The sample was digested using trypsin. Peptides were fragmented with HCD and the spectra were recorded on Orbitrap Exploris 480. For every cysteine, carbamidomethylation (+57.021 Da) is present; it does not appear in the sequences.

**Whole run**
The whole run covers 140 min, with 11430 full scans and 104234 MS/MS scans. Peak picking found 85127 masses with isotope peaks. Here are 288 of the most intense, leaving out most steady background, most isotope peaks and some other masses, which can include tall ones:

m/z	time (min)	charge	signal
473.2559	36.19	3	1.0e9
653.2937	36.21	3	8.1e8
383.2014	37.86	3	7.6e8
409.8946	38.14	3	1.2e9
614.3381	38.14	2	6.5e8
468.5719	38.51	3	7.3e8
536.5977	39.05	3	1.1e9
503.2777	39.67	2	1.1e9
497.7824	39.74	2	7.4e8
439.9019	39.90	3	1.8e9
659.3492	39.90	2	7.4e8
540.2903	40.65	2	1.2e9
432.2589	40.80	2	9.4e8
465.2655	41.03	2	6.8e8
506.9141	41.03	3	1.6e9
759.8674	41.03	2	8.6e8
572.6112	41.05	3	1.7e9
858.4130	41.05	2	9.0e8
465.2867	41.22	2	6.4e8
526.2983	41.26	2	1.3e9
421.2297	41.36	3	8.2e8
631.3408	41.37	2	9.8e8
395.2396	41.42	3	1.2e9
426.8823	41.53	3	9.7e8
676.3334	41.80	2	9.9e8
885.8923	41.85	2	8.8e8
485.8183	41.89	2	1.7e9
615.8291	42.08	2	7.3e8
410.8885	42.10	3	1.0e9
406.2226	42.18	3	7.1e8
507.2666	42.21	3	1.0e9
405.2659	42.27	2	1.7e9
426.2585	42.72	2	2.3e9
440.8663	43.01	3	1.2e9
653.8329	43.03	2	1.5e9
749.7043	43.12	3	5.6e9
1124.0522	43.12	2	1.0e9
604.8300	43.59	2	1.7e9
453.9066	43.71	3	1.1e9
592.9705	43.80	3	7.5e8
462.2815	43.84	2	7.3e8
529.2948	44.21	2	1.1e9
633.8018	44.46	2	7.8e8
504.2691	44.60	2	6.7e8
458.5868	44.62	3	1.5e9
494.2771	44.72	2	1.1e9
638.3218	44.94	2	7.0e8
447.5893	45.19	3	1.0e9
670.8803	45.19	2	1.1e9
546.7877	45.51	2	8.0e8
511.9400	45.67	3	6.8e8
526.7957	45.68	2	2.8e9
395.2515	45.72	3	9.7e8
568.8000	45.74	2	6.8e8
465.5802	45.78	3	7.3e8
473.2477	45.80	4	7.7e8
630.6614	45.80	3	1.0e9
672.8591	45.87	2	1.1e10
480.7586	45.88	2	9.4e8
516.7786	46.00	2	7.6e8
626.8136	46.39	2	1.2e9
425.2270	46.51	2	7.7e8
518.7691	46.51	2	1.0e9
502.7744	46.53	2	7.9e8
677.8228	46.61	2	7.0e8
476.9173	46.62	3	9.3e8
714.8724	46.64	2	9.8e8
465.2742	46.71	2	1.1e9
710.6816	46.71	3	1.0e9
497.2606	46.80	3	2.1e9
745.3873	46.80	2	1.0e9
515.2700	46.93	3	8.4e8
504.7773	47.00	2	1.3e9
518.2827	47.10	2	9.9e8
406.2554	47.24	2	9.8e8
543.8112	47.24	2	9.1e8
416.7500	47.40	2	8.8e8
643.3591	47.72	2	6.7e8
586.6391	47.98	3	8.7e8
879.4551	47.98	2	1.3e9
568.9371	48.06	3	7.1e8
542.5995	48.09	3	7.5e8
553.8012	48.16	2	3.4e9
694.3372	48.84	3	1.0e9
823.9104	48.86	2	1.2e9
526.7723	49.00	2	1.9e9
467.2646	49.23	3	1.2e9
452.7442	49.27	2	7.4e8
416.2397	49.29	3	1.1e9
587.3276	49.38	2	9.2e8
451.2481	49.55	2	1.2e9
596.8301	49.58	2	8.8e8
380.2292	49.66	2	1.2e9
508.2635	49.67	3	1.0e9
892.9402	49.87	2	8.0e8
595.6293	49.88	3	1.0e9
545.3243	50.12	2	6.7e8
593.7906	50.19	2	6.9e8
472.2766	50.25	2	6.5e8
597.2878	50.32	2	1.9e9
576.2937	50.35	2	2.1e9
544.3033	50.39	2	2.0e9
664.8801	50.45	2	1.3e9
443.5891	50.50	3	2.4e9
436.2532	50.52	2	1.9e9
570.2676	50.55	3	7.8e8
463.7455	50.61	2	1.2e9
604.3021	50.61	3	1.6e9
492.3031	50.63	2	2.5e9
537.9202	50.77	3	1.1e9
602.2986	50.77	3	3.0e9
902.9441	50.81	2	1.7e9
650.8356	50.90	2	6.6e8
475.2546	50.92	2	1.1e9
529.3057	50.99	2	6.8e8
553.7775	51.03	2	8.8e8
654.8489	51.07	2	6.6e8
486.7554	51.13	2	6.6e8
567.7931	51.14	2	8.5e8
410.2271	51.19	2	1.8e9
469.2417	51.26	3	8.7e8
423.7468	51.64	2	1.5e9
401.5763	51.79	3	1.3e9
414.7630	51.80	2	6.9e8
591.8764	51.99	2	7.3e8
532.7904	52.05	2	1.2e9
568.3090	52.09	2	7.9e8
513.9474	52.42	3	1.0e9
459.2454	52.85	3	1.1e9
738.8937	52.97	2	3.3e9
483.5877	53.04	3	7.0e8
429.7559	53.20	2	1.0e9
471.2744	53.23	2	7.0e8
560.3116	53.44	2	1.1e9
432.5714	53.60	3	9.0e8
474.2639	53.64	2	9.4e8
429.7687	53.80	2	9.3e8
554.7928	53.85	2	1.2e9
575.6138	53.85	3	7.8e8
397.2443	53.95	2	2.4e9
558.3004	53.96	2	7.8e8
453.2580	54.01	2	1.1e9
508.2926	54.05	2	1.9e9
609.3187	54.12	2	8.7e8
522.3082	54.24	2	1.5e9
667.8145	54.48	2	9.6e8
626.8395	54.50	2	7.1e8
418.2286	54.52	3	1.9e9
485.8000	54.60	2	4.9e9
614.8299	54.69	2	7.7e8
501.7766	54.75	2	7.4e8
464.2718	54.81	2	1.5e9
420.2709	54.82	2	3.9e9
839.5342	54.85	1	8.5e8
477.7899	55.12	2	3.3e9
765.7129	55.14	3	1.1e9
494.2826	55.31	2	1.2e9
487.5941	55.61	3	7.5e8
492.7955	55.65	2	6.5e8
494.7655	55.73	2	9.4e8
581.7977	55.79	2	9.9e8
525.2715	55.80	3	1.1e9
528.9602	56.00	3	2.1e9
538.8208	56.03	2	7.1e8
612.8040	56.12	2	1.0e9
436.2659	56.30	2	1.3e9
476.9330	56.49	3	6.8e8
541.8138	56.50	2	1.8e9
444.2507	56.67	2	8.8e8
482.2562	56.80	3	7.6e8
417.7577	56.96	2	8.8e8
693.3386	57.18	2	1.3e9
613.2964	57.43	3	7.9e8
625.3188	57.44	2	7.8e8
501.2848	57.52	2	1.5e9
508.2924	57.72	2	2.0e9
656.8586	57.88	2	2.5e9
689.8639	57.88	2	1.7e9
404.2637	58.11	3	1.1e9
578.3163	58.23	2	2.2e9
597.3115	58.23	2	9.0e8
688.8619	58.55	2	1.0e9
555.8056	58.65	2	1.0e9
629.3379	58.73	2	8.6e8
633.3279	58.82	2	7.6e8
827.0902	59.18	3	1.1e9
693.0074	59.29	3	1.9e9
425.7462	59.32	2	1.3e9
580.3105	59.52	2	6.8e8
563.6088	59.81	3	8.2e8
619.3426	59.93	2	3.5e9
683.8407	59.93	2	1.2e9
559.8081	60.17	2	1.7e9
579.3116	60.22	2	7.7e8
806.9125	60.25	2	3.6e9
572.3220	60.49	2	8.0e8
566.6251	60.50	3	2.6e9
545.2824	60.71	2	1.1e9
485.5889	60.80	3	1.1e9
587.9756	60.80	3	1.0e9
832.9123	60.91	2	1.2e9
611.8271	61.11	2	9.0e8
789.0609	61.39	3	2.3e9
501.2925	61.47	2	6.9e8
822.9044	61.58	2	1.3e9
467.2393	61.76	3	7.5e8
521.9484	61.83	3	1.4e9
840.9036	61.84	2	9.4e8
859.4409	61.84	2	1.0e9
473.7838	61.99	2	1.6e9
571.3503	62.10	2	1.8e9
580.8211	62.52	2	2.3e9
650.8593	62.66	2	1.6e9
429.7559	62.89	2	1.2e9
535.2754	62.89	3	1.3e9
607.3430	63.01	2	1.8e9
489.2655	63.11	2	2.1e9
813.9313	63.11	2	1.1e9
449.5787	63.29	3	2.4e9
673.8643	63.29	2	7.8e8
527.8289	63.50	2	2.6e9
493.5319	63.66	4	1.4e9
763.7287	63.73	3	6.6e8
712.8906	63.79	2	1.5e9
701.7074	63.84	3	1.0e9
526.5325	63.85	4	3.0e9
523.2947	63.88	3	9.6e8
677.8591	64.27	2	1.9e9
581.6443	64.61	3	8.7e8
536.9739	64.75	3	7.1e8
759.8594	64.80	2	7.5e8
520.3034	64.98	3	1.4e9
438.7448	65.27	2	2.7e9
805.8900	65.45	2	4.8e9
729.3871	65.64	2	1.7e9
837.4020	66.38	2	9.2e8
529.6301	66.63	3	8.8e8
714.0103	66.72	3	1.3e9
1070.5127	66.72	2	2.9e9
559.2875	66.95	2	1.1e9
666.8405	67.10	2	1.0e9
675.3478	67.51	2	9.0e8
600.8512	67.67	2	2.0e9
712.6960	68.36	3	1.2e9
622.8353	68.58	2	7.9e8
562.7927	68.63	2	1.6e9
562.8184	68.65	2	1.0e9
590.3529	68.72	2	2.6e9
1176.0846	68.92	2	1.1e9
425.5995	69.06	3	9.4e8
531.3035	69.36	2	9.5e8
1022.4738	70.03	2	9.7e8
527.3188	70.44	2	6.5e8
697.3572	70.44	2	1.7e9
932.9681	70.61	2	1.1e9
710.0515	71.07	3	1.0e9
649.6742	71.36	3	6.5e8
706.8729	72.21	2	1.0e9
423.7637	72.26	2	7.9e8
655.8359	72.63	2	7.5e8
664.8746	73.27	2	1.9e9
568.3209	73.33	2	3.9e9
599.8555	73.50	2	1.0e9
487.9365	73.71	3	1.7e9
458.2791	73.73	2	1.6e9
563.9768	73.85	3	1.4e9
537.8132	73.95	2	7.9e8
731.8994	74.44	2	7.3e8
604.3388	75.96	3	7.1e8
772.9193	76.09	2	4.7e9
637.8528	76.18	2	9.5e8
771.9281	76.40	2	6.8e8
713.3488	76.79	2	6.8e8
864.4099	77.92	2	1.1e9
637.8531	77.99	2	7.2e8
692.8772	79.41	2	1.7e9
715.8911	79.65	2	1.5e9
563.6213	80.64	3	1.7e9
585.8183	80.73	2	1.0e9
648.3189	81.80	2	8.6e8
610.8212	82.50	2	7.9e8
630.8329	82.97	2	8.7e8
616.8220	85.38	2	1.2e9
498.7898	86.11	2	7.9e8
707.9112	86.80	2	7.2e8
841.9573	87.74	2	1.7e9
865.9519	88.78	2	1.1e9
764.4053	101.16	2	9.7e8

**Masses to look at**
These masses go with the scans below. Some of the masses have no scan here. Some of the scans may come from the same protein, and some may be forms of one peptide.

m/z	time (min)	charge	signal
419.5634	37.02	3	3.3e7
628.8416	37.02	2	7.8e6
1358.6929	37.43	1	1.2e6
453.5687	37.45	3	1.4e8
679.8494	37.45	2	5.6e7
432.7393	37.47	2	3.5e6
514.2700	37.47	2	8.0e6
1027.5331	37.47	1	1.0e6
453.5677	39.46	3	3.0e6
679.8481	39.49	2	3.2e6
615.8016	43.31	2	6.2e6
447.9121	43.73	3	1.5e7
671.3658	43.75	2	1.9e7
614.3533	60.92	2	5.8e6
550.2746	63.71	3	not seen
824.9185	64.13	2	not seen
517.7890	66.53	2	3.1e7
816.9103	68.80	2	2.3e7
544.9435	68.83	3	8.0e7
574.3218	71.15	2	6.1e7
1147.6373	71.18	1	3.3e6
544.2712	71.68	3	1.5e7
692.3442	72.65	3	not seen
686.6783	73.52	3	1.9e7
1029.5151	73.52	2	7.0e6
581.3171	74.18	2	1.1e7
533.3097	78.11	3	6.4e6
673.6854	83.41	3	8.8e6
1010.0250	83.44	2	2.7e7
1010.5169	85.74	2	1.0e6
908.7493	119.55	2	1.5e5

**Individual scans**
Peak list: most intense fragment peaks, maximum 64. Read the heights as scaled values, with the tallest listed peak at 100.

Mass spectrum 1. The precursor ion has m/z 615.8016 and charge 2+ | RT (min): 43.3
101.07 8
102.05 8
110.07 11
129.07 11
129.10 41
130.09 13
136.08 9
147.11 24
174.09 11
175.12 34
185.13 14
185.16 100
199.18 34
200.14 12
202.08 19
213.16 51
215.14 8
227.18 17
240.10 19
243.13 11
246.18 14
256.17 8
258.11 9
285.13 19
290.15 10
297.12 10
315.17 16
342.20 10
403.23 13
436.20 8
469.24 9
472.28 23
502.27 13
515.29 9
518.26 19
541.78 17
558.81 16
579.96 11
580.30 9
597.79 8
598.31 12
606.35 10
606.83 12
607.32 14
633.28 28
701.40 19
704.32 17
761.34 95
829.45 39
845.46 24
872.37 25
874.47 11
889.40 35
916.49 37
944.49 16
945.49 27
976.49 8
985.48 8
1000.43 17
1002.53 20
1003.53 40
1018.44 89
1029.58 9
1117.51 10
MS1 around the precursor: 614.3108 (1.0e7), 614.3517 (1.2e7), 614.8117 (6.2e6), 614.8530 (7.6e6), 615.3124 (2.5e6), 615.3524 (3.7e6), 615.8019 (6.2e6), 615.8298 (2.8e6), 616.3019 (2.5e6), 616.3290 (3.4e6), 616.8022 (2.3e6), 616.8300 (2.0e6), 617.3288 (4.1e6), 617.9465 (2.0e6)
ID: LVEQGADDIDR
Chance of being right: 99%
Peaks accounted for:
imm. Q: 101.07
imm. E: 102.05
internal GA: 129.07
y1: 175.12
a2: 185.16
b2: 213.16
internal EQ-H2O: 240.10
internal EQ: 258.11
y2: 290.15
b3: 342.20
y3: 403.23
y8-H2O 2+: 436.20
y4: 518.26
b6: 598.31
y5: 633.28
y6: 704.32
y7: 761.34
y8-NH3: 872.37
y8: 889.40
y9-H2O: 1000.43
y9: 1018.44
y10: 1117.51
Apparently also in the isolation window: NSLANMKPEVK, charge 2, m/z 615.83; its peaks: y1 147.11, b2 202.08, y2 246.18, b3 315.17, y4 472.28, y7 845.46, y8 916.49

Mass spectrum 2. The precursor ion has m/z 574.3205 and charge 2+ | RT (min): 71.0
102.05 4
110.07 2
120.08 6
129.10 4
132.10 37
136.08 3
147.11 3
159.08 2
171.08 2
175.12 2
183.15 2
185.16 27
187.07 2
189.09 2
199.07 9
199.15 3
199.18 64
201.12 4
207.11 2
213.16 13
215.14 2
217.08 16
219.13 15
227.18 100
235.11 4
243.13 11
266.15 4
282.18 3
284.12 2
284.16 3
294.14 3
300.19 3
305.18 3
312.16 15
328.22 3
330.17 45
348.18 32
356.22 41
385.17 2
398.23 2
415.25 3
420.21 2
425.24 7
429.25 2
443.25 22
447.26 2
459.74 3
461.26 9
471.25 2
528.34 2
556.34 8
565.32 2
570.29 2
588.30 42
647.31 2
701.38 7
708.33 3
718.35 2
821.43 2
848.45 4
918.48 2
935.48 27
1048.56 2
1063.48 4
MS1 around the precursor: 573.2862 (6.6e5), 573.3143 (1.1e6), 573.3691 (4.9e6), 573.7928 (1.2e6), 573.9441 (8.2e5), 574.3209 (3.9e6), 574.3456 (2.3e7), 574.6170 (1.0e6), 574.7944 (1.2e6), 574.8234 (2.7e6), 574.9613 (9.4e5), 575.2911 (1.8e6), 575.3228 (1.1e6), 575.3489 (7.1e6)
ID: VLSFIPADTGK
Chance of being right: 99%
Peaks accounted for:
imm. F: 120.08
y1-H2O: 129.10
y1: 147.11
a2: 185.16
b2: 213.16
b3-H2O: 282.18
internal PAD: 284.12
b3: 300.19
y3: 305.18
internal PADT: 385.17
y4: 420.21
b4-H2O: 429.25
b4: 447.26
parent-H2O 2+: 565.32
y6-H2O: 570.29
y6: 588.30
y7: 701.38
y8: 848.45
y9: 935.48
y10: 1048.56

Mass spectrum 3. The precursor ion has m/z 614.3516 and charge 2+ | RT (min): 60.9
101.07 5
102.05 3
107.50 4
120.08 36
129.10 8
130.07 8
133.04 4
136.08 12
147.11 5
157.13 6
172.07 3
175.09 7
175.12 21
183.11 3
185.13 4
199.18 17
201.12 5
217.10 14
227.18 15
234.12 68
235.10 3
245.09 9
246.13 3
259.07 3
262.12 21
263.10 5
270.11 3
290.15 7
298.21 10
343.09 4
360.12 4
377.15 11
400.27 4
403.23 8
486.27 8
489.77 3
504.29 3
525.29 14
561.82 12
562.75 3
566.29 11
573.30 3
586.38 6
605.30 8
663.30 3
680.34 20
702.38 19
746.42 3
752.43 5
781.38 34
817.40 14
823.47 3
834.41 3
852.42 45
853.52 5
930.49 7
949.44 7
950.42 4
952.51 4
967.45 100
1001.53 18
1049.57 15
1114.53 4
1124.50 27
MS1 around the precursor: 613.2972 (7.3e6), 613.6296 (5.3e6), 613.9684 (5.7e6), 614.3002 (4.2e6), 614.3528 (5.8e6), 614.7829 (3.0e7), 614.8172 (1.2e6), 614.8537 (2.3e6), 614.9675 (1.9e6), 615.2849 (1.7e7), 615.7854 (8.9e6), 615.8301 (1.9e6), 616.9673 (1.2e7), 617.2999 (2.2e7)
ID: ILAIDPTNATAK
Chance of being right: 99%
Peaks accounted for:
y1-H2O: 129.10
y1: 147.11
a2: 199.18
y2-NH3: 201.12
b2: 227.18
b3: 298.21
y5-H2O: 486.27
y7: 702.38
y8: 817.40
y9: 930.49
y10: 1001.53
Apparently also in the isolation window: NFDATNYIDR, charge 2, m/z 614.78; its peaks: y1 175.12, b2 262.12, y2 290.15, b3 377.15, y3 403.23, y4 566.29, y5 680.34, y6 781.38, y7 852.42, y8 967.45

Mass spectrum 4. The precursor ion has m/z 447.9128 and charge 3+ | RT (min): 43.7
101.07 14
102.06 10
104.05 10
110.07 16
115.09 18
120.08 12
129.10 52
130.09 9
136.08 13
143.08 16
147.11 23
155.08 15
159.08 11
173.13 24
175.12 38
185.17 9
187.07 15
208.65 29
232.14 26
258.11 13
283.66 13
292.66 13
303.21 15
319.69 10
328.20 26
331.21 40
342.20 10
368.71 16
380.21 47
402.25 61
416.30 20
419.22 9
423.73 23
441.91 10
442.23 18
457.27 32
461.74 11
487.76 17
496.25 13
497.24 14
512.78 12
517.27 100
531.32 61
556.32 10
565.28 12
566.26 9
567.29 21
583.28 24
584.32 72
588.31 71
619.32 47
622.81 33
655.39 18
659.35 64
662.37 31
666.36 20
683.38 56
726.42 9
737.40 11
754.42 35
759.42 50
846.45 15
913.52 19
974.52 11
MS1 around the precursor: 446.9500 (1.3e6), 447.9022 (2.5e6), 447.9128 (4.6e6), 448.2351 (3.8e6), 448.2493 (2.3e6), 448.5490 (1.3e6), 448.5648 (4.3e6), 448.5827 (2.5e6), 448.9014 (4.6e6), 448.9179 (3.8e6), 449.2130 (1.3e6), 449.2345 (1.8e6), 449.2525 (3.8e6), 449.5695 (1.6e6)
ID: QLRDAVAADAVGR
Chance of being right: 99%
Peaks accounted for:
a1: 101.07
internal AA-CO: 115.09
internal AA: 143.08
internal DA-CO: 159.08
y1: 175.12
internal DA: 187.07
y2: 232.14
internal AAD: 258.11
b5-H2O 2+: 283.66
b5 2+: 292.66
y3: 331.21
b6 2+: 342.20
b7-H2O 2+: 368.71
y4: 402.25
parent-H2O 3+: 441.91
parent-NH3 3+: 442.23
b9-H2O 2+: 461.74
b4-NH3: 496.25
y5: 517.27
a5: 556.32
b5-NH3: 567.29
b5: 584.32
y6: 588.31
a6: 655.39
y7: 659.35
b6-NH3: 666.36
b6: 683.38
b7-NH3: 737.40
b7: 754.42

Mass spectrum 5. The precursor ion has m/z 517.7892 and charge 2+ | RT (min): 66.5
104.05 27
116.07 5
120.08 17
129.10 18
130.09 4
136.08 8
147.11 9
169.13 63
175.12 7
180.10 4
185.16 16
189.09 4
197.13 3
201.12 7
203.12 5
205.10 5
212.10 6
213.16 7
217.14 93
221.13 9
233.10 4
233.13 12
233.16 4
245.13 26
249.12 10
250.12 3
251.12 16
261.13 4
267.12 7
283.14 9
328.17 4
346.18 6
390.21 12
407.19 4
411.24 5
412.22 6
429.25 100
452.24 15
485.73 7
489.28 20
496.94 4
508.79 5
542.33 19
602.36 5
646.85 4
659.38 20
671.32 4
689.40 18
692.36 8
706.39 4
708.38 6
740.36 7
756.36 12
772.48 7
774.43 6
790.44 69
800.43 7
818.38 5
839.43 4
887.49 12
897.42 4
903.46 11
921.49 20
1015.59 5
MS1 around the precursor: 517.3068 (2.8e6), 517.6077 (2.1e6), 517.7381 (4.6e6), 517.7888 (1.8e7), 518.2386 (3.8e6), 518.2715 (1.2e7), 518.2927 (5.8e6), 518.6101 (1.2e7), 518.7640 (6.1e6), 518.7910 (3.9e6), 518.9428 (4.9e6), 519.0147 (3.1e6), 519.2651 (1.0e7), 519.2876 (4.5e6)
ID: IMTFIPNAK
Chance of being right: 99%
Peaks accounted for:
imm. M: 104.05
imm. F: 120.08
y1-H2O: 129.10
y1-NH3: 130.09
y1: 147.11
y2-NH3: 201.12
internal MT-CO: 205.10
internal PN: 212.10
a2: 217.14
internal TF-CO: 221.13
internal MT: 233.10
b2: 245.13
internal TF: 249.12
internal PNA: 283.14
b3-H2O: 328.17
b3: 346.18
y4-H2O: 411.24
y4-NH3: 412.22
y4: 429.25
y8-H2O 2+: 452.24
parent-H2O 2+: 508.79
y5: 542.33
y6: 689.40
y7: 790.44
y8: 921.49
Apparently also in the isolation window: M(ox)INYKDLGLVNTR, charge 3, m/z 518.28; its peaks: y1 175.12, b2 261.13, y3 390.21, y4 489.28, y5 602.36, y6 659.38, y8 887.49, y9 1015.59

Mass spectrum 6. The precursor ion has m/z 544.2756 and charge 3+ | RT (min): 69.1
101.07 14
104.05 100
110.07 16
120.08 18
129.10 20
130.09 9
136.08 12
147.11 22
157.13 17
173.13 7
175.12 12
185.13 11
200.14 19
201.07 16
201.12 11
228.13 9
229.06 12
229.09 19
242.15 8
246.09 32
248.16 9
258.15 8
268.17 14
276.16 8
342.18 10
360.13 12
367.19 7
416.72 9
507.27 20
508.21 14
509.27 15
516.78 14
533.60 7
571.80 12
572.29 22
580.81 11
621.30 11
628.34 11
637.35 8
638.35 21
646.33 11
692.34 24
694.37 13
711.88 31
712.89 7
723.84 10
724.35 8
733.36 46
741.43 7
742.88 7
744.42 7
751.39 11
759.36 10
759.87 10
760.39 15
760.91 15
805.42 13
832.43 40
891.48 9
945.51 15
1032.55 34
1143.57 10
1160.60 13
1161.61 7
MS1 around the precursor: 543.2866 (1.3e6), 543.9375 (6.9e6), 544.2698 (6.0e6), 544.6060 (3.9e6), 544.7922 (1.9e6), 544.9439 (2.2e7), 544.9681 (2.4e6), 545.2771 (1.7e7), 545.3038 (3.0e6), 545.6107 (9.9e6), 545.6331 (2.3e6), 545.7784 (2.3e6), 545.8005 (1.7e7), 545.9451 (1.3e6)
ID: unknown

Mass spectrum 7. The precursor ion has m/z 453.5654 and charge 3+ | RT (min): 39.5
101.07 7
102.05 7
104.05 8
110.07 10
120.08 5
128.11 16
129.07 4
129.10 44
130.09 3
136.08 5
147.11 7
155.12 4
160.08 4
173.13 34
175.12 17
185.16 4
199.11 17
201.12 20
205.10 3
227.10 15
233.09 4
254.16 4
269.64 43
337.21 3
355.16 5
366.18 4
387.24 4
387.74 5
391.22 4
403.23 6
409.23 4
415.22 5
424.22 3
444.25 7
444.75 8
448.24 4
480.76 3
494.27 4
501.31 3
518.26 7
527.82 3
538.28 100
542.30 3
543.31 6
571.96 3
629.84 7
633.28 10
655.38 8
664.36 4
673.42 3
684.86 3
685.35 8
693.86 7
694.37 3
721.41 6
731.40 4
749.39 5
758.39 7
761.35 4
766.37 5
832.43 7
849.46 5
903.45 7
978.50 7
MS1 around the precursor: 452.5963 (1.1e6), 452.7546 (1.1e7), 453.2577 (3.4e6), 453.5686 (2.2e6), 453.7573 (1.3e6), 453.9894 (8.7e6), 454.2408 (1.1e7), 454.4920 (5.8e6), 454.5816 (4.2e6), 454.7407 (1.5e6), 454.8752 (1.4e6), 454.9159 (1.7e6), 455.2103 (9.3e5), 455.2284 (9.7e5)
Against scan 1, the neutral mass is about 128.09 Da heavier. Recurring here: scan 1's y1, y3, y4, y5 and y7.
ID: KLVEQGADDIDR
Chance of being right: 90%
Peaks accounted for:
imm. Q: 101.07
imm. E: 102.05
y1: 175.12
y3: 403.23
y4: 518.26
y5: 633.28
b6: 655.38
y7: 761.35

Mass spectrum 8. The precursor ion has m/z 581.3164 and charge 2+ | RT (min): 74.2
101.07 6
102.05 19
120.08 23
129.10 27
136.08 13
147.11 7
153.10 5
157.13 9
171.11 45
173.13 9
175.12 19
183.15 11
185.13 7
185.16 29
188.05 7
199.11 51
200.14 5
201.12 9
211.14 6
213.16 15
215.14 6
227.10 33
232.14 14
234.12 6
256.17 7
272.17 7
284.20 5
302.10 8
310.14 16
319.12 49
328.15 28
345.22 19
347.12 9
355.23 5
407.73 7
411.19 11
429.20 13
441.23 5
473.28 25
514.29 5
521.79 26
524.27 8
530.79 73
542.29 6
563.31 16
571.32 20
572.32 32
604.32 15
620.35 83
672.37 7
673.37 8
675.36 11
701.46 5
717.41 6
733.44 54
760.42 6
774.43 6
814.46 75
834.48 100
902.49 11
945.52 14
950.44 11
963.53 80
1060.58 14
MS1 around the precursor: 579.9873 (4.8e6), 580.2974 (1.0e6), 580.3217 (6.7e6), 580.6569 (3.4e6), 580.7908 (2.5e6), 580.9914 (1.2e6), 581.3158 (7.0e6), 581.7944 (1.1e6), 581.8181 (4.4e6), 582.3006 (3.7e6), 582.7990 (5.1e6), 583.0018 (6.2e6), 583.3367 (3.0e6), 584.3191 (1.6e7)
ID: TPETLFQLGR
Chance of being right: 99%
Peaks accounted for:
imm. Q: 101.07
imm. E: 102.05
imm. F: 120.08
a2: 171.11
y1: 175.12
b2: 199.11
internal TL: 215.14
internal PE: 227.10
y2: 232.14
b3-H2O: 310.14
b3: 328.15
y3: 345.22
b4-H2O: 411.19
b4: 429.20
internal PETL: 441.23
y4: 473.28
a5: 514.29
y9-H2O 2+: 521.79
b5-H2O: 524.27
y9 2+: 530.79
b5: 542.29
y5: 620.35
y6: 733.44
y7: 834.48
y8-H2O: 945.52
y8: 963.53
y9: 1060.58
Apparently also in the isolation window: IVAALLENNQTPEGIR, charge 3, m/z 579.99; its peaks: b2 213.16, b3 284.20, b4 355.23, y5 571.32, y6 672.37

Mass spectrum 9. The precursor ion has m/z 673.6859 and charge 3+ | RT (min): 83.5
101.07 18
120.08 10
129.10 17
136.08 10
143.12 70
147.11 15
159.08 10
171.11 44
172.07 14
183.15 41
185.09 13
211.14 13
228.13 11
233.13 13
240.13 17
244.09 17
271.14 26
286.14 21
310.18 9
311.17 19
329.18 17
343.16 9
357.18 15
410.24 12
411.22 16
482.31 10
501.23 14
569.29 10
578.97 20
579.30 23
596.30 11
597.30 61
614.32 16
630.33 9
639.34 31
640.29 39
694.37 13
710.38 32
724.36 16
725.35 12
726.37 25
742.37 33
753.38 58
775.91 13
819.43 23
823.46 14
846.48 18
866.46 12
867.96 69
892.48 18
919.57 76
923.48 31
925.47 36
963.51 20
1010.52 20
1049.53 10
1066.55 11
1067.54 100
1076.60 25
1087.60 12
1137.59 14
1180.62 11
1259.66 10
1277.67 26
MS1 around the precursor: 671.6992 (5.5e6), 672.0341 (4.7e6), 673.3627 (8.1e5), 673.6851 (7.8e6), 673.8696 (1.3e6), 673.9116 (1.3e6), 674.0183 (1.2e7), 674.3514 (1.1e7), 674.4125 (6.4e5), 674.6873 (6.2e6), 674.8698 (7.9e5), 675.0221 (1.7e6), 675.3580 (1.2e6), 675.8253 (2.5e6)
ID: GTVNEIQPLGSGLINDTYK
Chance of being right: 99%
Peaks accounted for:
imm. Q: 101.07
y1-H2O: 129.10
imm. Y: 136.08
y1: 147.11
b2: 159.08
internal PL-CO: 183.15
internal PL: 211.14
internal IN: 228.13
b3-H2O: 240.13
internal NE: 244.09
y2: 310.18
internal VNE: 343.16
internal NEI: 357.18
y3: 411.22
b5: 501.23
b6-H2O: 596.30
b6: 614.32
y12-H2O 2+: 630.33
y12 2+: 639.34
y5: 640.29
y13-H2O 2+: 694.37
b7-H2O: 724.36
b7: 742.37
y6: 753.38
y7: 866.46
y8: 923.48
y9: 1010.52
y10-H2O: 1049.53
y10: 1067.54
y11: 1180.62
y12-H2O: 1259.66
y12: 1277.67
Apparently also in the isolation window: AVDPSVADKANELISTYAR, charge 3, m/z 674.02; its peaks: b2 171.11, b3 286.14, b6 569.29, y5 597.30, y6 710.38, y7 823.46, y9 1066.55, y10 1137.59

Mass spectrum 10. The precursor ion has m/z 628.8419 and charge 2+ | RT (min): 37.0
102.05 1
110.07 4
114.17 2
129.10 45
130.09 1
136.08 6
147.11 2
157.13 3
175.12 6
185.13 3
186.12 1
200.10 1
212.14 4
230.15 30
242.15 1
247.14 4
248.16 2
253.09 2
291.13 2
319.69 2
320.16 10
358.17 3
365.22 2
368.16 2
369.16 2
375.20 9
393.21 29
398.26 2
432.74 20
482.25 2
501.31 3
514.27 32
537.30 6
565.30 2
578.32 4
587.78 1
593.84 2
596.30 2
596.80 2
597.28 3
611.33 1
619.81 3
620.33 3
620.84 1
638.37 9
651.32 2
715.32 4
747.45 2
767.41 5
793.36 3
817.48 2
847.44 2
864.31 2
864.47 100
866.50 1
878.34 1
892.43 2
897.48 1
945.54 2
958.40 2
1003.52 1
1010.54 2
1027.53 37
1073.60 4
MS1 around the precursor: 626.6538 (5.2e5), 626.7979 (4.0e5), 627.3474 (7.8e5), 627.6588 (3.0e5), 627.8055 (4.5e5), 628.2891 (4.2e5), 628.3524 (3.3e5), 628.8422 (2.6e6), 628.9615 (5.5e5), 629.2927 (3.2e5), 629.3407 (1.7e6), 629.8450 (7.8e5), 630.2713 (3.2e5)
ID: TKYPEHNLVR
Chance of being right: 99%
Peaks accounted for:
imm. E: 102.05
imm. H: 110.07
imm. Y: 136.08
y1: 175.12
b2-H2O: 212.14
b2: 230.15
y5 2+: 319.69
a3: 365.22
b3-H2O: 375.20
b3: 393.21
y7 2+: 432.74
y4: 501.31
y8 2+: 514.27
y9 2+: 578.32
parent-NH3 2+: 620.33
y5: 638.37
y6: 767.41
y7-NH3: 847.44
y7: 864.47
y8: 1027.53

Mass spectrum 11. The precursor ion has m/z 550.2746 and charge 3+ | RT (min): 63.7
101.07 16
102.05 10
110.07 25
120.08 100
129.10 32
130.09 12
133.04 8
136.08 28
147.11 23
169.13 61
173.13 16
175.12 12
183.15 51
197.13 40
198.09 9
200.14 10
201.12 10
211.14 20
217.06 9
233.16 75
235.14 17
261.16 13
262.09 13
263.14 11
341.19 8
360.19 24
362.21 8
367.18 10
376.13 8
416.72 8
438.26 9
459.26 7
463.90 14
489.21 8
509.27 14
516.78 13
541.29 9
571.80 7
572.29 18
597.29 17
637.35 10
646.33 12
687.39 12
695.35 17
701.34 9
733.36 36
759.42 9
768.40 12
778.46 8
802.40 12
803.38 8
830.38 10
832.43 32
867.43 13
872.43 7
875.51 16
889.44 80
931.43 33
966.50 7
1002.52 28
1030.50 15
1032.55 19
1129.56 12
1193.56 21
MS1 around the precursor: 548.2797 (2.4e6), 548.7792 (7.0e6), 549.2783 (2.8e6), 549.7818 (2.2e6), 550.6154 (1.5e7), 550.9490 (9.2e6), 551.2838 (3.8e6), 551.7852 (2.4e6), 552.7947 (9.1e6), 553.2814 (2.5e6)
ID: M(ox)NNLQSIVSHFNTK
Chance of being right: 99%
Peaks accounted for:
imm. Q: 101.07
imm. H: 110.07
imm. F: 120.08
y1-H2O: 129.10
y1-NH3: 130.09
y1: 147.11
b2-CH4SO: 198.09
b2: 262.09
y3: 362.21
y6 2+: 367.18
b3: 376.13
y7 2+: 416.72
b4: 489.21
y4: 509.27
y9 2+: 516.78
y10-H2O 2+: 571.80
y10-NH3 2+: 572.29
y11 2+: 637.35
y5: 646.33
b12 2+: 701.34
y6: 733.36
y7: 832.43
y9: 1032.55
Apparently also in the isolation window: FIPVYVTENM(ox)VGHK, charge 3, m/z 550.62; its peaks: b2 261.16, y3 341.19, y7 830.38, y8 931.43, y9 1030.50, y10 1193.56

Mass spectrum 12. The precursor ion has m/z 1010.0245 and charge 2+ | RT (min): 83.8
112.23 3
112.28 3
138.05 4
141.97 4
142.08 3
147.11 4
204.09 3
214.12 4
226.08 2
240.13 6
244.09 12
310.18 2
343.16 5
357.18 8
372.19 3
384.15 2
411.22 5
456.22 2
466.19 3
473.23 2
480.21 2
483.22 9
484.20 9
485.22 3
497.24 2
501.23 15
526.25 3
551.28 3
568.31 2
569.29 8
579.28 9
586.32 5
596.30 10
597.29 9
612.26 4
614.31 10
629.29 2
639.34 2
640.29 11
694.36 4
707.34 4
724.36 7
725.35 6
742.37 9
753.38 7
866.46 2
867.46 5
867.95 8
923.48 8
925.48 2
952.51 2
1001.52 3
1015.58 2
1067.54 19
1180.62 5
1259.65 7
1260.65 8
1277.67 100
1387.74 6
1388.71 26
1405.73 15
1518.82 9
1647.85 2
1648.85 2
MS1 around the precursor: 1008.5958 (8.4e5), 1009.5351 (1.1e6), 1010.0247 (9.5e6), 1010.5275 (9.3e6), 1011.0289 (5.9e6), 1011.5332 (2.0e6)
The same neutral mass as scan 9, at another charge and at about the same time. Shared peaks include that scan's y5, y6, y7, y8, y10, y11, y12 and y12 2+.
ID: GTVNEIQPLGSGLINDTYK
Chance of being right: 99%
Peaks accounted for:
y1: 147.11
internal VN: 214.12
internal NE-H2O: 226.08
b3-H2O: 240.13
internal NE: 244.09
y2: 310.18
internal VNE: 343.16
internal NEI: 357.18
b4: 372.19
y3: 411.22
a5: 473.23
b5-H2O: 483.22
b5-NH3: 484.20
b5: 501.23
y4: 526.25
a6: 586.32
b6-H2O: 596.30
b6-NH3: 597.29
b6: 614.31
y12 2+: 639.34
y5: 640.29
y13-H2O 2+: 694.36
b7-H2O: 724.36
b7: 742.37
y6: 753.38
y7: 866.46
y8: 923.48
b9: 952.51
parent-NH3 2+: 1001.52
y10: 1067.54
y11: 1180.62
y12-H2O: 1259.65
y12-NH3: 1260.65
y12: 1277.67
y13-NH3: 1388.71
y13: 1405.73
y14: 1518.82
y15: 1647.85
y15 M+1: 1648.85

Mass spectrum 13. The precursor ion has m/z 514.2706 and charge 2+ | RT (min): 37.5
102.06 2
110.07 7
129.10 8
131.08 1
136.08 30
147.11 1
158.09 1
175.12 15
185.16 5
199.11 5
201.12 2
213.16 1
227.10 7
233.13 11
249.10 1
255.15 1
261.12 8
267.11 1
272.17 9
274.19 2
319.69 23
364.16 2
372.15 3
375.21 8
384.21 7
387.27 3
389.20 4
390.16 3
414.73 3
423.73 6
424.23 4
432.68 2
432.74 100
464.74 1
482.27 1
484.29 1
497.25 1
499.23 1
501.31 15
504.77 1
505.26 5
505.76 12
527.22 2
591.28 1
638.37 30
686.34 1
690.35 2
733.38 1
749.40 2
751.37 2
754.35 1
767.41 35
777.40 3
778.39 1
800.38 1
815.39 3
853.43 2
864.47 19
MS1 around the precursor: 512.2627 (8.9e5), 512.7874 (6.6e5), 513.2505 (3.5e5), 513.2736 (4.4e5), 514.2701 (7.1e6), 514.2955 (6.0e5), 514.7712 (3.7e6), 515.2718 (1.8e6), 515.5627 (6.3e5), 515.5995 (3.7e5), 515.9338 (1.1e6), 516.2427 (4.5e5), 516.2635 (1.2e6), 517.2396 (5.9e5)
Relative to scan 10, the neutral mass is about 229.14 Da lighter. Recurring here: scan 10's y1, y4, y5, y5 2+, y6, y7 and y7 2+.
ID: YPEHNLVR
Chance of being right: 99%
Peaks accounted for:
imm. E: 102.06
imm. H: 110.07
imm. Y: 136.08
y1-NH3: 158.09
y1: 175.12
internal LV-CO: 185.16
internal PE-CO: 199.11
internal LV: 213.16
internal PE: 227.10
a2: 233.13
internal EH-H2O: 249.10
b2: 261.12
internal EH: 267.11
y2: 274.19
y5 2+: 319.69
internal PEH: 364.16
b3-H2O: 372.15
y6-H2O 2+: 375.21
y6 2+: 384.21
y3: 387.27
b3: 390.16
y7-H2O 2+: 423.73
y7-NH3 2+: 424.23
y7 2+: 432.74
y4-NH3: 484.29
a4: 499.23
y4: 501.31
parent-H2O 2+: 505.26
parent-NH3 2+: 505.76
b4: 527.22
y5: 638.37
internal PEHNLV: 690.35
y6-H2O: 749.40
b6: 754.35
y6: 767.41
y7: 864.47

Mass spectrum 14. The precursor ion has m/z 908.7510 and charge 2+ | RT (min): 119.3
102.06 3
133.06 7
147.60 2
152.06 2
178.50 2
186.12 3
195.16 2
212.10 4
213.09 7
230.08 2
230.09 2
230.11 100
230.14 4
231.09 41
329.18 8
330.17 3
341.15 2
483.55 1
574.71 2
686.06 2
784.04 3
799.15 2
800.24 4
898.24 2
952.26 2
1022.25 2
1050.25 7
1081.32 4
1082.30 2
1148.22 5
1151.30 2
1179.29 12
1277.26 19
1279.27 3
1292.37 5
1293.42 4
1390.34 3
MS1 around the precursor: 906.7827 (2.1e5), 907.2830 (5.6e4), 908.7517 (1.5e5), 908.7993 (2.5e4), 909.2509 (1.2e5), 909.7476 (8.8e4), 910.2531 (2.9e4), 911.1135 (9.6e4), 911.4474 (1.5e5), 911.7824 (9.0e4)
ID: no confident match

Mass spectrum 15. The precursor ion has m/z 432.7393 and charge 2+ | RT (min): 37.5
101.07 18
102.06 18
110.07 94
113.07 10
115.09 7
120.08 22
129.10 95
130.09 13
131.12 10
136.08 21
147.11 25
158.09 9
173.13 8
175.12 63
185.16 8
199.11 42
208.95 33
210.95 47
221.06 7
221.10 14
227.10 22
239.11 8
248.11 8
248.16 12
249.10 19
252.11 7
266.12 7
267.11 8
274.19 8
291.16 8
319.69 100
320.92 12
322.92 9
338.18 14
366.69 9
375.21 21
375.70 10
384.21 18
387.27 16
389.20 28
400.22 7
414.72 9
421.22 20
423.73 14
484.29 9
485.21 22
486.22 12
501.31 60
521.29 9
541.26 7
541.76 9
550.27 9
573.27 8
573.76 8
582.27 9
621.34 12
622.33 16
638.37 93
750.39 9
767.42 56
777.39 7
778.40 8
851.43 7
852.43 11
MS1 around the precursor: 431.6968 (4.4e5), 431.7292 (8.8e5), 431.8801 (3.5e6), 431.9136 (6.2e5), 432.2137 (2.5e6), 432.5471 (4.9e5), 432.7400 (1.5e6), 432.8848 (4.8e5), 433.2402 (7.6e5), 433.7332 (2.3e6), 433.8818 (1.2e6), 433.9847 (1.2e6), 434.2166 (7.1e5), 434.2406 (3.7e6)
Compared with scan 13, the neutral mass is about 163.06 Da lighter. The two peak together, so the shorter may have broken off the longer in the ion source. Shared peaks include that scan's y1, y2, y3, y4, y5, y5 2+, y6 and y6 2+. Shifted by that mass: scan 13's b3 to 227.10 (b2 here).
ID: PEHNLVR
Chance of being right: 99%
Peaks accounted for:
imm. E: 102.06
imm. H: 110.07
y1-NH3: 158.09
y1: 175.12
a2: 199.11
b2: 227.10
internal EH-CO: 239.11
internal EH-H2O: 249.10
internal HN: 252.11
internal EH: 267.11
y2: 274.19
y5 2+: 319.69
y6-H2O 2+: 375.21
y6 2+: 384.21
y3: 387.27
parent-H2O 2+: 423.73
y4-NH3: 484.29
y4: 501.31
y5: 638.37
y6-NH3: 750.39
y6: 767.42

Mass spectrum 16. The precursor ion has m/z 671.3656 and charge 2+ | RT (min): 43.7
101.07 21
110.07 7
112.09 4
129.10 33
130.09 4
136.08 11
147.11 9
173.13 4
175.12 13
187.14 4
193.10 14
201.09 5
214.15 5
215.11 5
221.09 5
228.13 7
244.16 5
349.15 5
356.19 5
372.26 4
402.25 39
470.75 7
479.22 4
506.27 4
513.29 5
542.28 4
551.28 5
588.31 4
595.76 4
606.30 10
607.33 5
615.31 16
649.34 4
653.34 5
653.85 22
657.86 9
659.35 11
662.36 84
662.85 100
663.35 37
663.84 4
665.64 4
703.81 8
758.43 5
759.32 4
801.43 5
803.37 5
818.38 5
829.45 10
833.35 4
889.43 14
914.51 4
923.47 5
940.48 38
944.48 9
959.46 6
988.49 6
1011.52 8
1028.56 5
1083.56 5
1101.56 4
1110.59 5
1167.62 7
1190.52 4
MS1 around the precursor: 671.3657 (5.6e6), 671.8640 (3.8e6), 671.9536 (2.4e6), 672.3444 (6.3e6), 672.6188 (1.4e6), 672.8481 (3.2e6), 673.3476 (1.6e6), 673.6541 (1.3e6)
The same neutral mass as scan 4, at another charge and at about the same time. Shared peaks include that scan's y1, y4, y6 and y7.
ID: QLRDAVAADAVGR
Chance of being right: 99%
Peaks accounted for:
a1: 101.07
imm. R-NH3: 112.09
y1: 175.12
a2: 214.15
y2-NH3: 215.11
internal AVG: 228.13
y4: 402.25
b9 2+: 470.75
b10 2+: 506.27
y11-NH3 2+: 542.28
y6: 588.31
y7: 659.35
parent-H2O 2+: 662.36
parent-NH3 2+: 662.85
y9: 829.45
b9: 940.48
y10: 944.48
b10: 1011.52
y11-NH3: 1083.56
b11: 1110.59
b12: 1167.62

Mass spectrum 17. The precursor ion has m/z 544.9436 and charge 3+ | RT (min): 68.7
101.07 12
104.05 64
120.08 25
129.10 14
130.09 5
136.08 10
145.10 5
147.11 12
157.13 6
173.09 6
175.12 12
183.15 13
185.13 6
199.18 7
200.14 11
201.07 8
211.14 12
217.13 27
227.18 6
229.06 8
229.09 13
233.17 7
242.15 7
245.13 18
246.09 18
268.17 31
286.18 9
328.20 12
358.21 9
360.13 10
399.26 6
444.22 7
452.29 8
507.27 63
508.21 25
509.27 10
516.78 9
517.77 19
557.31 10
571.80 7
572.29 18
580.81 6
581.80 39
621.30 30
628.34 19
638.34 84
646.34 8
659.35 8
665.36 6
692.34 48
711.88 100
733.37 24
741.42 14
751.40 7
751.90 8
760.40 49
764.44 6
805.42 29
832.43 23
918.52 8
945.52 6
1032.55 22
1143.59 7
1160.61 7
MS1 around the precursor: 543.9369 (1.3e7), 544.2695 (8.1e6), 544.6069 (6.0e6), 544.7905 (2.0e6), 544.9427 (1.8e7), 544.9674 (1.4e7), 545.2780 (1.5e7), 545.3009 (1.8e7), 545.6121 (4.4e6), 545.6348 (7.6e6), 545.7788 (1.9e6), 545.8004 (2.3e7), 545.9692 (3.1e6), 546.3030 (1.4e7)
Against scan 11, this peptide measures about 15.99 Da lighter. Recurring here: that scan's y1, y4, y5, y6, y7, y9 and y9 2+. Moved by the same mass: scan 11's b2 to 246.09, b3 to 360.13.
ID: MNNLQSIVSHFNTK
Chance of being right: 99%
Peaks accounted for:
imm. Q: 101.07
imm. M: 104.05
imm. F: 120.08
y1-H2O: 129.10
y1-NH3: 130.09
y1: 147.11
y3-NH3 2+: 173.09
b2-NH3: 229.06
b2: 246.09
b3: 360.13
y4: 509.27
y9 2+: 516.78
y10-H2O 2+: 571.80
y10-NH3 2+: 572.29
y10 2+: 580.81
y11-H2O 2+: 628.34
y5: 646.34
y6: 733.37
y13 2+: 751.40
y13 2+ M+1: 751.90
y7: 832.43
y8: 945.52
y9: 1032.55
y10-NH3: 1143.59
y10: 1160.61
Apparently also in the isolation window: ATILALGEM(ox)R, charge 2, m/z 545.80; its peaks: y1 175.12, b3 286.18, b4 399.26, y5 621.30, y6 692.34, y7 805.42

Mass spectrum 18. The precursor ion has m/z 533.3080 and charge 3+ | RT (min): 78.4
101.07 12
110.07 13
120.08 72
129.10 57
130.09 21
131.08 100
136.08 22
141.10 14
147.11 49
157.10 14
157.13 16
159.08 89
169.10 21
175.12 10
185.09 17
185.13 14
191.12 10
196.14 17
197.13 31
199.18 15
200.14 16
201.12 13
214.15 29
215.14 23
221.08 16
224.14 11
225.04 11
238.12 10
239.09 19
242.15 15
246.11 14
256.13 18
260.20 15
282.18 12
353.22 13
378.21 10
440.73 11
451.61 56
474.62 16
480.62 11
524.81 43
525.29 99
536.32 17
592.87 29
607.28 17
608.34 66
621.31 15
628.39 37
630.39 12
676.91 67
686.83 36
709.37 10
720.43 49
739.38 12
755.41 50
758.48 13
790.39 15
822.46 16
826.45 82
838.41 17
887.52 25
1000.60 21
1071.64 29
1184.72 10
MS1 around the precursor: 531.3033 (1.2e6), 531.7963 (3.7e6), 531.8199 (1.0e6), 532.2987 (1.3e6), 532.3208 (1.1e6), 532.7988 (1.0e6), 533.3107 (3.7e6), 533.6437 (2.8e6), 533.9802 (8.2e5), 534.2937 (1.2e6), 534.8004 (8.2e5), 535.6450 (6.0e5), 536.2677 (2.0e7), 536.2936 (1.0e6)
ID: SASPALAIEKLEQLK
Chance of being right: 99%
Peaks accounted for:
imm. Q: 101.07
y1-H2O: 129.10
y1-NH3: 130.09
a2: 131.08
y1: 147.11
b2: 159.08
internal ASP-H2O: 238.12
b3: 246.11
internal ASP: 256.13
y2: 260.20
internal PAL: 282.18
internal PALA: 353.22
y12 3+: 451.61
y13 3+: 480.62
y9 2+: 536.32
y10 2+: 592.87
y11 2+: 628.39
y5: 630.39
y12 2+: 676.91
y13 2+: 720.43
y6: 758.48
y7: 887.52
y8: 1000.60
y9: 1071.64
y10: 1184.72

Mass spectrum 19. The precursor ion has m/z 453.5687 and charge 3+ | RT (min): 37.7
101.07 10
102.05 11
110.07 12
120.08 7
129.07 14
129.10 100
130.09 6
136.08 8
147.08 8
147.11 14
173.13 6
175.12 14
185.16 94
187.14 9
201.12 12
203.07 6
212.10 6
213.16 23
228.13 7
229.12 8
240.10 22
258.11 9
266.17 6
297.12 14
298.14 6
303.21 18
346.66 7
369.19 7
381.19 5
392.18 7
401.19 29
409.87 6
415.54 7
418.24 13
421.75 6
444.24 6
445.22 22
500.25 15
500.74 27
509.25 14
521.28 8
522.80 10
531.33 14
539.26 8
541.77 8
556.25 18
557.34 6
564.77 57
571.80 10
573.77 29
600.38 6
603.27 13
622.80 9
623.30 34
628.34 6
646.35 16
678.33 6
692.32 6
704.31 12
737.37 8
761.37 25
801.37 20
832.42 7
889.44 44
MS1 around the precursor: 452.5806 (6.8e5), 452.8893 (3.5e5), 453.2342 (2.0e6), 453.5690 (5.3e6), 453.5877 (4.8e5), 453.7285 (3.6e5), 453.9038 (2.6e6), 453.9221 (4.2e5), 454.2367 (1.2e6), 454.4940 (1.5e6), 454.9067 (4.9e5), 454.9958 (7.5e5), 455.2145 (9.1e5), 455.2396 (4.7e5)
Against scan 1, this peptide measures about 128.10 Da heavier. Shared peaks include that scan's b2. Moved by the same mass: scan 1's y1 to 303.21 (y2 here), y2 to 418.24 (y3 here), y3 to 531.33 (y4 here), y4 to 646.35 (y5 here), y5 to 761.37 (y6 here).
ID: LVEQGADDIDRK
Chance of being right: 99%
Peaks accounted for:
imm. Q: 101.07
imm. E: 102.05
internal GA: 129.07
y1-H2O: 129.10
y1-NH3: 130.09
y1: 147.11
a2: 185.16
internal VE-CO: 201.12
b2: 213.16
internal VE: 229.12
internal EQ-H2O: 240.10
internal EQ: 258.11
y4 2+: 266.17
y2: 303.21
y6 2+: 381.19
y3: 418.24
y8 2+: 445.22
y9-H2O 2+: 500.25
y9-NH3 2+: 500.74
y9 2+: 509.25
y4: 531.33
y10-H2O 2+: 564.77
y10 2+: 573.77
y11 2+: 623.30
y5-H2O: 628.34
y5: 646.35
y6: 761.37
y7: 832.42
y8: 889.44
Apparently also in the isolation window: IKDSLPTGSM(ox)HR, charge 3, m/z 453.24; its peaks: y1 175.12, b4 444.24, y5 603.27, y6 704.31, y7 801.37

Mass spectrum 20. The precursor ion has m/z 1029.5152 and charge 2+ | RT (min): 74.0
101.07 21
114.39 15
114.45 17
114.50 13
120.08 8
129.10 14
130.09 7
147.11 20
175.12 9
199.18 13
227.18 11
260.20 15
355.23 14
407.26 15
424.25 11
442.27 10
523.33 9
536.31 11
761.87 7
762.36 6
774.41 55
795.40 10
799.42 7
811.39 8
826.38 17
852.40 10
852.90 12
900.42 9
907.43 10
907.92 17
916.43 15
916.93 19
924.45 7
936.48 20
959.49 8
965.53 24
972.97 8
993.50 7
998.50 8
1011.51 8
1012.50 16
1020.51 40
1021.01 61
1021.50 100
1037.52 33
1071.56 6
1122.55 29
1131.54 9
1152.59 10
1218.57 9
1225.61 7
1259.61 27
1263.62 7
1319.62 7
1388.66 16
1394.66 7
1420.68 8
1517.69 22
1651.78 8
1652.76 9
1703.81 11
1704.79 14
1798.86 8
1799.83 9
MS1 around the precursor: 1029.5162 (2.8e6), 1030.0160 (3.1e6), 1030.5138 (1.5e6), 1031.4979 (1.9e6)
ID: LLQSVEEHTPEMQEFIK
Chance of being right: 99%
Peaks accounted for:
imm. Q: 101.07
imm. F: 120.08
y1-H2O: 129.10
y1-NH3: 130.09
y1: 147.11
a2: 199.18
b2: 227.18
y2: 260.20
b3: 355.23
y3: 407.26
b4-H2O: 424.25
b4: 442.27
b5-H2O: 523.33
y4: 536.31
b13 2+: 761.87
y6: 795.40
b7: 799.42
b14 2+: 826.38
y14 2+: 852.40
y14 2+ M+1: 852.90
y7-NH3: 907.43
y15-NH3 2+: 907.92
y15 2+: 916.43
y15 2+ M+1: 916.93
y7: 924.45
b8: 936.48
y16 2+: 972.97
parent-H2O 2+: 1020.51
parent-NH3 2+: 1021.01
y8: 1021.50
b9: 1037.52
y9: 1122.55
y10: 1259.61
b11: 1263.62
y11: 1388.66
b12: 1394.66
y12: 1517.69
b14: 1651.78
y14: 1703.81

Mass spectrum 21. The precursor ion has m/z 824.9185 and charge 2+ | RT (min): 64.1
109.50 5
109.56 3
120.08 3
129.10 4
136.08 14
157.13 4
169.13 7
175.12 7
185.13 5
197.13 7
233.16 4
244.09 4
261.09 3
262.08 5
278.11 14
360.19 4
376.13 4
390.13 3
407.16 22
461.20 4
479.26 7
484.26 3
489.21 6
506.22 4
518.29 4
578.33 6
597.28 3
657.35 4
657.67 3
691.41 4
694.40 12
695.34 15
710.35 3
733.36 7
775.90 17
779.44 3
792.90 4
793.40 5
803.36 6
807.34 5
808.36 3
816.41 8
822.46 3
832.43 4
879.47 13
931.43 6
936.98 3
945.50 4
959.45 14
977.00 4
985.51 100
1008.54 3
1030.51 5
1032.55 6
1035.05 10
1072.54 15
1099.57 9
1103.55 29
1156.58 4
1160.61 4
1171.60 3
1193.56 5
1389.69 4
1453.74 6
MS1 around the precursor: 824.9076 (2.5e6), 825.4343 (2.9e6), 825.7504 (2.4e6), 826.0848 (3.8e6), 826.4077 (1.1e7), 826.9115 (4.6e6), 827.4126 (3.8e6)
The same neutral mass as scan 11, in a different charge state and at about the same time. The peaks in common include scan 11's b2, b3, b4, y6, y7 and y9.
ID: M(ox)NNLQSIVSHFNTK
Chance of being right: 85%
Runners-up: other (prob. 15%)
Peaks accounted for:
imm. F: 120.08
y1-H2O: 129.10
b2: 262.08
b3: 376.13
b4: 489.21
y6: 733.36
parent-CH4SO 2+: 792.90
parent-CH4SO 2+ M+1: 793.40
y7: 832.43
y8: 945.50
y9: 1032.55
y10: 1160.61

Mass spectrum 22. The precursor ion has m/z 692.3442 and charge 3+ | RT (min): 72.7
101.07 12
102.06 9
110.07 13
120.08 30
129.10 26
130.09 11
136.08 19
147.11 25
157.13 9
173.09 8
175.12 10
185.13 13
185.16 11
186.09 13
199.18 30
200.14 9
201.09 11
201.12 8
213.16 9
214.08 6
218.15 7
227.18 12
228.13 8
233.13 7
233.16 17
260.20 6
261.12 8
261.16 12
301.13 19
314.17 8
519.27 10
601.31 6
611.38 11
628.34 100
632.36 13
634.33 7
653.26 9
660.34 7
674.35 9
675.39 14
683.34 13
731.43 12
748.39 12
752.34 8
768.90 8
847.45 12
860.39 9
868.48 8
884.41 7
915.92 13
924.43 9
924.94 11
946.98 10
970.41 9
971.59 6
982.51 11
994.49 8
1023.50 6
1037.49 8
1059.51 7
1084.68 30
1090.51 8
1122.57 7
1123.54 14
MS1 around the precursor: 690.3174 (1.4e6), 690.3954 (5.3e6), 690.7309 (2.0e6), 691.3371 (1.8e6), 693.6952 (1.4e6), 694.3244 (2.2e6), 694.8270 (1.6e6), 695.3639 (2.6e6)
ID: LLQSVEEHTPEM(ox)QEFIK selected as M+1
Chance of being right: 75%
Runners-up: other (prob. 25%)
Peaks accounted for:
imm. Q: 101.07
imm. E: 102.06
imm. H: 110.07
imm. F: 120.08
y1-H2O: 129.10
y1-NH3: 130.09
y1: 147.11
a2: 199.18
b2: 227.18
y2: 260.20
b9 2+: 519.27
y14 2+: 860.39
y15-NH3 2+: 915.92
y15 2+: 924.43
y15 2+ M+1: 924.94
y8: 1037.49

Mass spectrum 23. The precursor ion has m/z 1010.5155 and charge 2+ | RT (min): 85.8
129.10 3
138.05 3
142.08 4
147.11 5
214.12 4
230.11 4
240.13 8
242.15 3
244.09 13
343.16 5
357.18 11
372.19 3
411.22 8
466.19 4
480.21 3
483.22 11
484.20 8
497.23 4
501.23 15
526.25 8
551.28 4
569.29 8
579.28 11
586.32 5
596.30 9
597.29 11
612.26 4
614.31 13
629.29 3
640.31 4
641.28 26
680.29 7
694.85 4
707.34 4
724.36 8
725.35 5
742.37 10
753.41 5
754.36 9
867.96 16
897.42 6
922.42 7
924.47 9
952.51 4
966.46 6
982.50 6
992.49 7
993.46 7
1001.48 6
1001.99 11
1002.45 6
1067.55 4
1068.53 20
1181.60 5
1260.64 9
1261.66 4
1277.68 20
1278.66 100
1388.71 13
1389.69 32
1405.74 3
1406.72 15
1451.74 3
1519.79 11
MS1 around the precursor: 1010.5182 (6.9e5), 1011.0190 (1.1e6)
Against scan 9, this peptide measures about 0.98 Da heavier. The peaks in common include that scan's b5, b6, b7, y1 and y3. Moved by the same mass: that scan's y5 to 641.28, y6 to 754.36, y8 to 924.47, y10 to 1068.53, y11 to 1181.60.
ID: GTVNEIQPLGSGLIN(deam)DTYK
Chance of being right: 99%
Peaks accounted for:
y1-H2O: 129.10
y1: 147.11
internal VN: 214.12
b3-H2O: 240.13
internal IQ: 242.15
internal NE: 244.09
internal VNE: 343.16
internal NEI: 357.18
b4: 372.19
y3: 411.22
b5-H2O: 483.22
b5-NH3: 484.20
b5: 501.23
y4: 526.25
a6: 586.32
b6-H2O: 596.30
b6-NH3: 597.29
b6: 614.31
y5: 641.28
y13-H2O 2+: 694.85
b7-H2O: 724.36
b7-NH3: 725.35
b7: 742.37
y6: 754.36
y8: 924.47
b9: 952.51
parent-NH3 2+: 1001.99
y10: 1068.53
y11: 1181.60
y12-H2O: 1260.64
y12: 1278.66
y13-H2O: 1388.71
y13-NH3: 1389.69
y13: 1406.72
y14: 1519.79

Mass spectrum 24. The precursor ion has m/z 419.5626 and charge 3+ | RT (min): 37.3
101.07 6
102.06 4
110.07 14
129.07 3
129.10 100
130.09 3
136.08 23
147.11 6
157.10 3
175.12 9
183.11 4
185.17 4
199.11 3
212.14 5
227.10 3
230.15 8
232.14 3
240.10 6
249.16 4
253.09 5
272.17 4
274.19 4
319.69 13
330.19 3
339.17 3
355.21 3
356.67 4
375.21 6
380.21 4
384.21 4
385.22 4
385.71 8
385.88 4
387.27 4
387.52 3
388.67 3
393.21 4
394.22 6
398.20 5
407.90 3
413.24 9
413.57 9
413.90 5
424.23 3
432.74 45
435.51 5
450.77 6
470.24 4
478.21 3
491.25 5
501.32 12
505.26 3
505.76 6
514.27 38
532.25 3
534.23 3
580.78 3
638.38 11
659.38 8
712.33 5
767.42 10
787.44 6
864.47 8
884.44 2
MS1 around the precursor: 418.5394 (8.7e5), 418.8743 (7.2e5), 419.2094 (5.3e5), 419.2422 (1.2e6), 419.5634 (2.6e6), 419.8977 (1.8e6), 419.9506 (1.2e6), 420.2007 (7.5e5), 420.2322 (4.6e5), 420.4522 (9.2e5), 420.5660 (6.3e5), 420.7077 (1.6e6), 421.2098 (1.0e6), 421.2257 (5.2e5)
The same neutral mass as scan 10, at another charge and at about the same time. Shared peaks include that scan's y1, y4, y5, y5 2+, y6, y7, y7 2+ and y8 2+.
ID: TKYPEHNLVR
Chance of being right: 99%
Peaks accounted for:
imm. E: 102.06
imm. H: 110.07
imm. Y: 136.08
y1: 175.12
internal PE-CO: 199.11
b2-H2O: 212.14
internal PE: 227.10
b2: 230.15
y2: 274.19
y5 2+: 319.69
b3-H2O: 375.21
y6 2+: 384.21
y9 3+: 385.88
y3: 387.27
b3: 393.21
y7-NH3 2+: 424.23
y7 2+: 432.74
internal PEHN: 478.21
y4: 501.32
y8-H2O 2+: 505.26
y8-NH3 2+: 505.76
y8 2+: 514.27
y5: 638.38
y6: 767.42
y7: 864.47

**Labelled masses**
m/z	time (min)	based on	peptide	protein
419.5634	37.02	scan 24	TKYPEHNLVR	Aminoglycoside phosphotransferase family protein (A0AB37M9Q6)
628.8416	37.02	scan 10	TKYPEHNLVR	Aminoglycoside phosphotransferase family protein (A0AB37M9Q6)
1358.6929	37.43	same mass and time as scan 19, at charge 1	LVEQGADDIDRK	Aminoglycoside phosphotransferase family protein (A0AB37M9Q6)
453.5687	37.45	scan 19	LVEQGADDIDRK	Aminoglycoside phosphotransferase family protein (A0AB37M9Q6)
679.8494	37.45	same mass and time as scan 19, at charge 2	LVEQGADDIDRK	Aminoglycoside phosphotransferase family protein (A0AB37M9Q6)
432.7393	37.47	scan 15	PEHNLVR	Aminoglycoside phosphotransferase family protein (A0AB37M9Q6)
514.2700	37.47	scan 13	YPEHNLVR	Aminoglycoside phosphotransferase family protein (A0AB37M9Q6)
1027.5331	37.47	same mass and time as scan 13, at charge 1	YPEHNLVR	Aminoglycoside phosphotransferase family protein (A0AB37M9Q6)
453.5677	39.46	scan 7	KLVEQGADDIDR	Aminoglycoside phosphotransferase family protein (A0AB37M9Q6)
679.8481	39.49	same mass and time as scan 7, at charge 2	KLVEQGADDIDR	Aminoglycoside phosphotransferase family protein (A0AB37M9Q6)
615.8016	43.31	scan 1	LVEQGADDIDR	Aminoglycoside phosphotransferase family protein (A0AB37M9Q6)
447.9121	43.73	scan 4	QLRDAVAADAVGR	Aminoglycoside phosphotransferase family protein (A0AB37M9Q6)
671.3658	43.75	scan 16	QLRDAVAADAVGR	Aminoglycoside phosphotransferase family protein (A0AB37M9Q6)
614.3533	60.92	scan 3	ILAIDPTNATAK	Tetratricopeptide repeat protein (A0AAQ0LMQ7)
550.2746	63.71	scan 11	M(ox)NNLQSIVSHFNTK	Aminoglycoside phosphotransferase family protein (A0AB37M9Q6)
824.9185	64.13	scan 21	M(ox)NNLQSIVSHFNTK	Aminoglycoside phosphotransferase family protein (A0AB37M9Q6)
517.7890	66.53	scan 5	IMTFIPNAK	Aminoglycoside phosphotransferase family protein (A0AB37M9Q6)
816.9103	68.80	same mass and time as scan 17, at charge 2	MNNLQSIVSHFNTK	Aminoglycoside phosphotransferase family protein (A0AB37M9Q6)
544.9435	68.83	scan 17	MNNLQSIVSHFNTK	Aminoglycoside phosphotransferase family protein (A0AB37M9Q6)
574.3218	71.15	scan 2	VLSFIPADTGK	Aminoglycoside phosphotransferase family protein (A0AB37M9Q6)
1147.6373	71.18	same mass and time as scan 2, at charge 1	VLSFIPADTGK	Aminoglycoside phosphotransferase family protein (A0AB37M9Q6)
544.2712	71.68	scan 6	unassigned	-
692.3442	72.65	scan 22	LLQSVEEHTPEM(ox)QEFIK selected as M+1 (uncertain)	Aminoglycoside phosphotransferase family protein (A0AB37M9Q6), if the peptide is right
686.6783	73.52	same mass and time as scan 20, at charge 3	LLQSVEEHTPEMQEFIK	Aminoglycoside phosphotransferase family protein (A0AB37M9Q6)
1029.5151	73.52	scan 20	LLQSVEEHTPEMQEFIK	Aminoglycoside phosphotransferase family protein (A0AB37M9Q6)
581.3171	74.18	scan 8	TPETLFQLGR	Tetratricopeptide repeat protein (A0AAQ0LMQ7)
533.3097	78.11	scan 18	SASPALAIEKLEQLK	Tetratricopeptide repeat protein (A0AAQ0LMQ7)
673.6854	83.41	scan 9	GTVNEIQPLGSGLINDTYK	Aminoglycoside phosphotransferase family protein (A0AB37M9Q6)
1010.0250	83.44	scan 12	GTVNEIQPLGSGLINDTYK	Aminoglycoside phosphotransferase family protein (A0AB37M9Q6)
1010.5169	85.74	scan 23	GTVNEIQPLGSGLIN(deam)DTYK	Aminoglycoside phosphotransferase family protein (A0AB37M9Q6)
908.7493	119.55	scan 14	unassigned	-

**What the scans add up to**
- Scans 1, 2, 4, 5, 7, 9, 10, 11, 12, 13, 15, 16, 17, 19, 20, 21, 23 and 24: 12 peptides of Aminoglycoside phosphotransferase family protein (DWZ32_09530, A0AB37M9Q6, Bacteroides intestinalis). These scans cover residues 1-33, 74-97, 109-117, 164-176, 325-334 and 341-357 of its 361 residues. Scan 22 may belong here too.
- Scans 3, 8 and 18: 3 peptides of Tetratricopeptide repeat protein (DWX27_10645, A0AAQ0LMQ7, Bacteroides intestinalis). These scans cover residues 145-159, 341-350 and 463-474 of its 481 residues.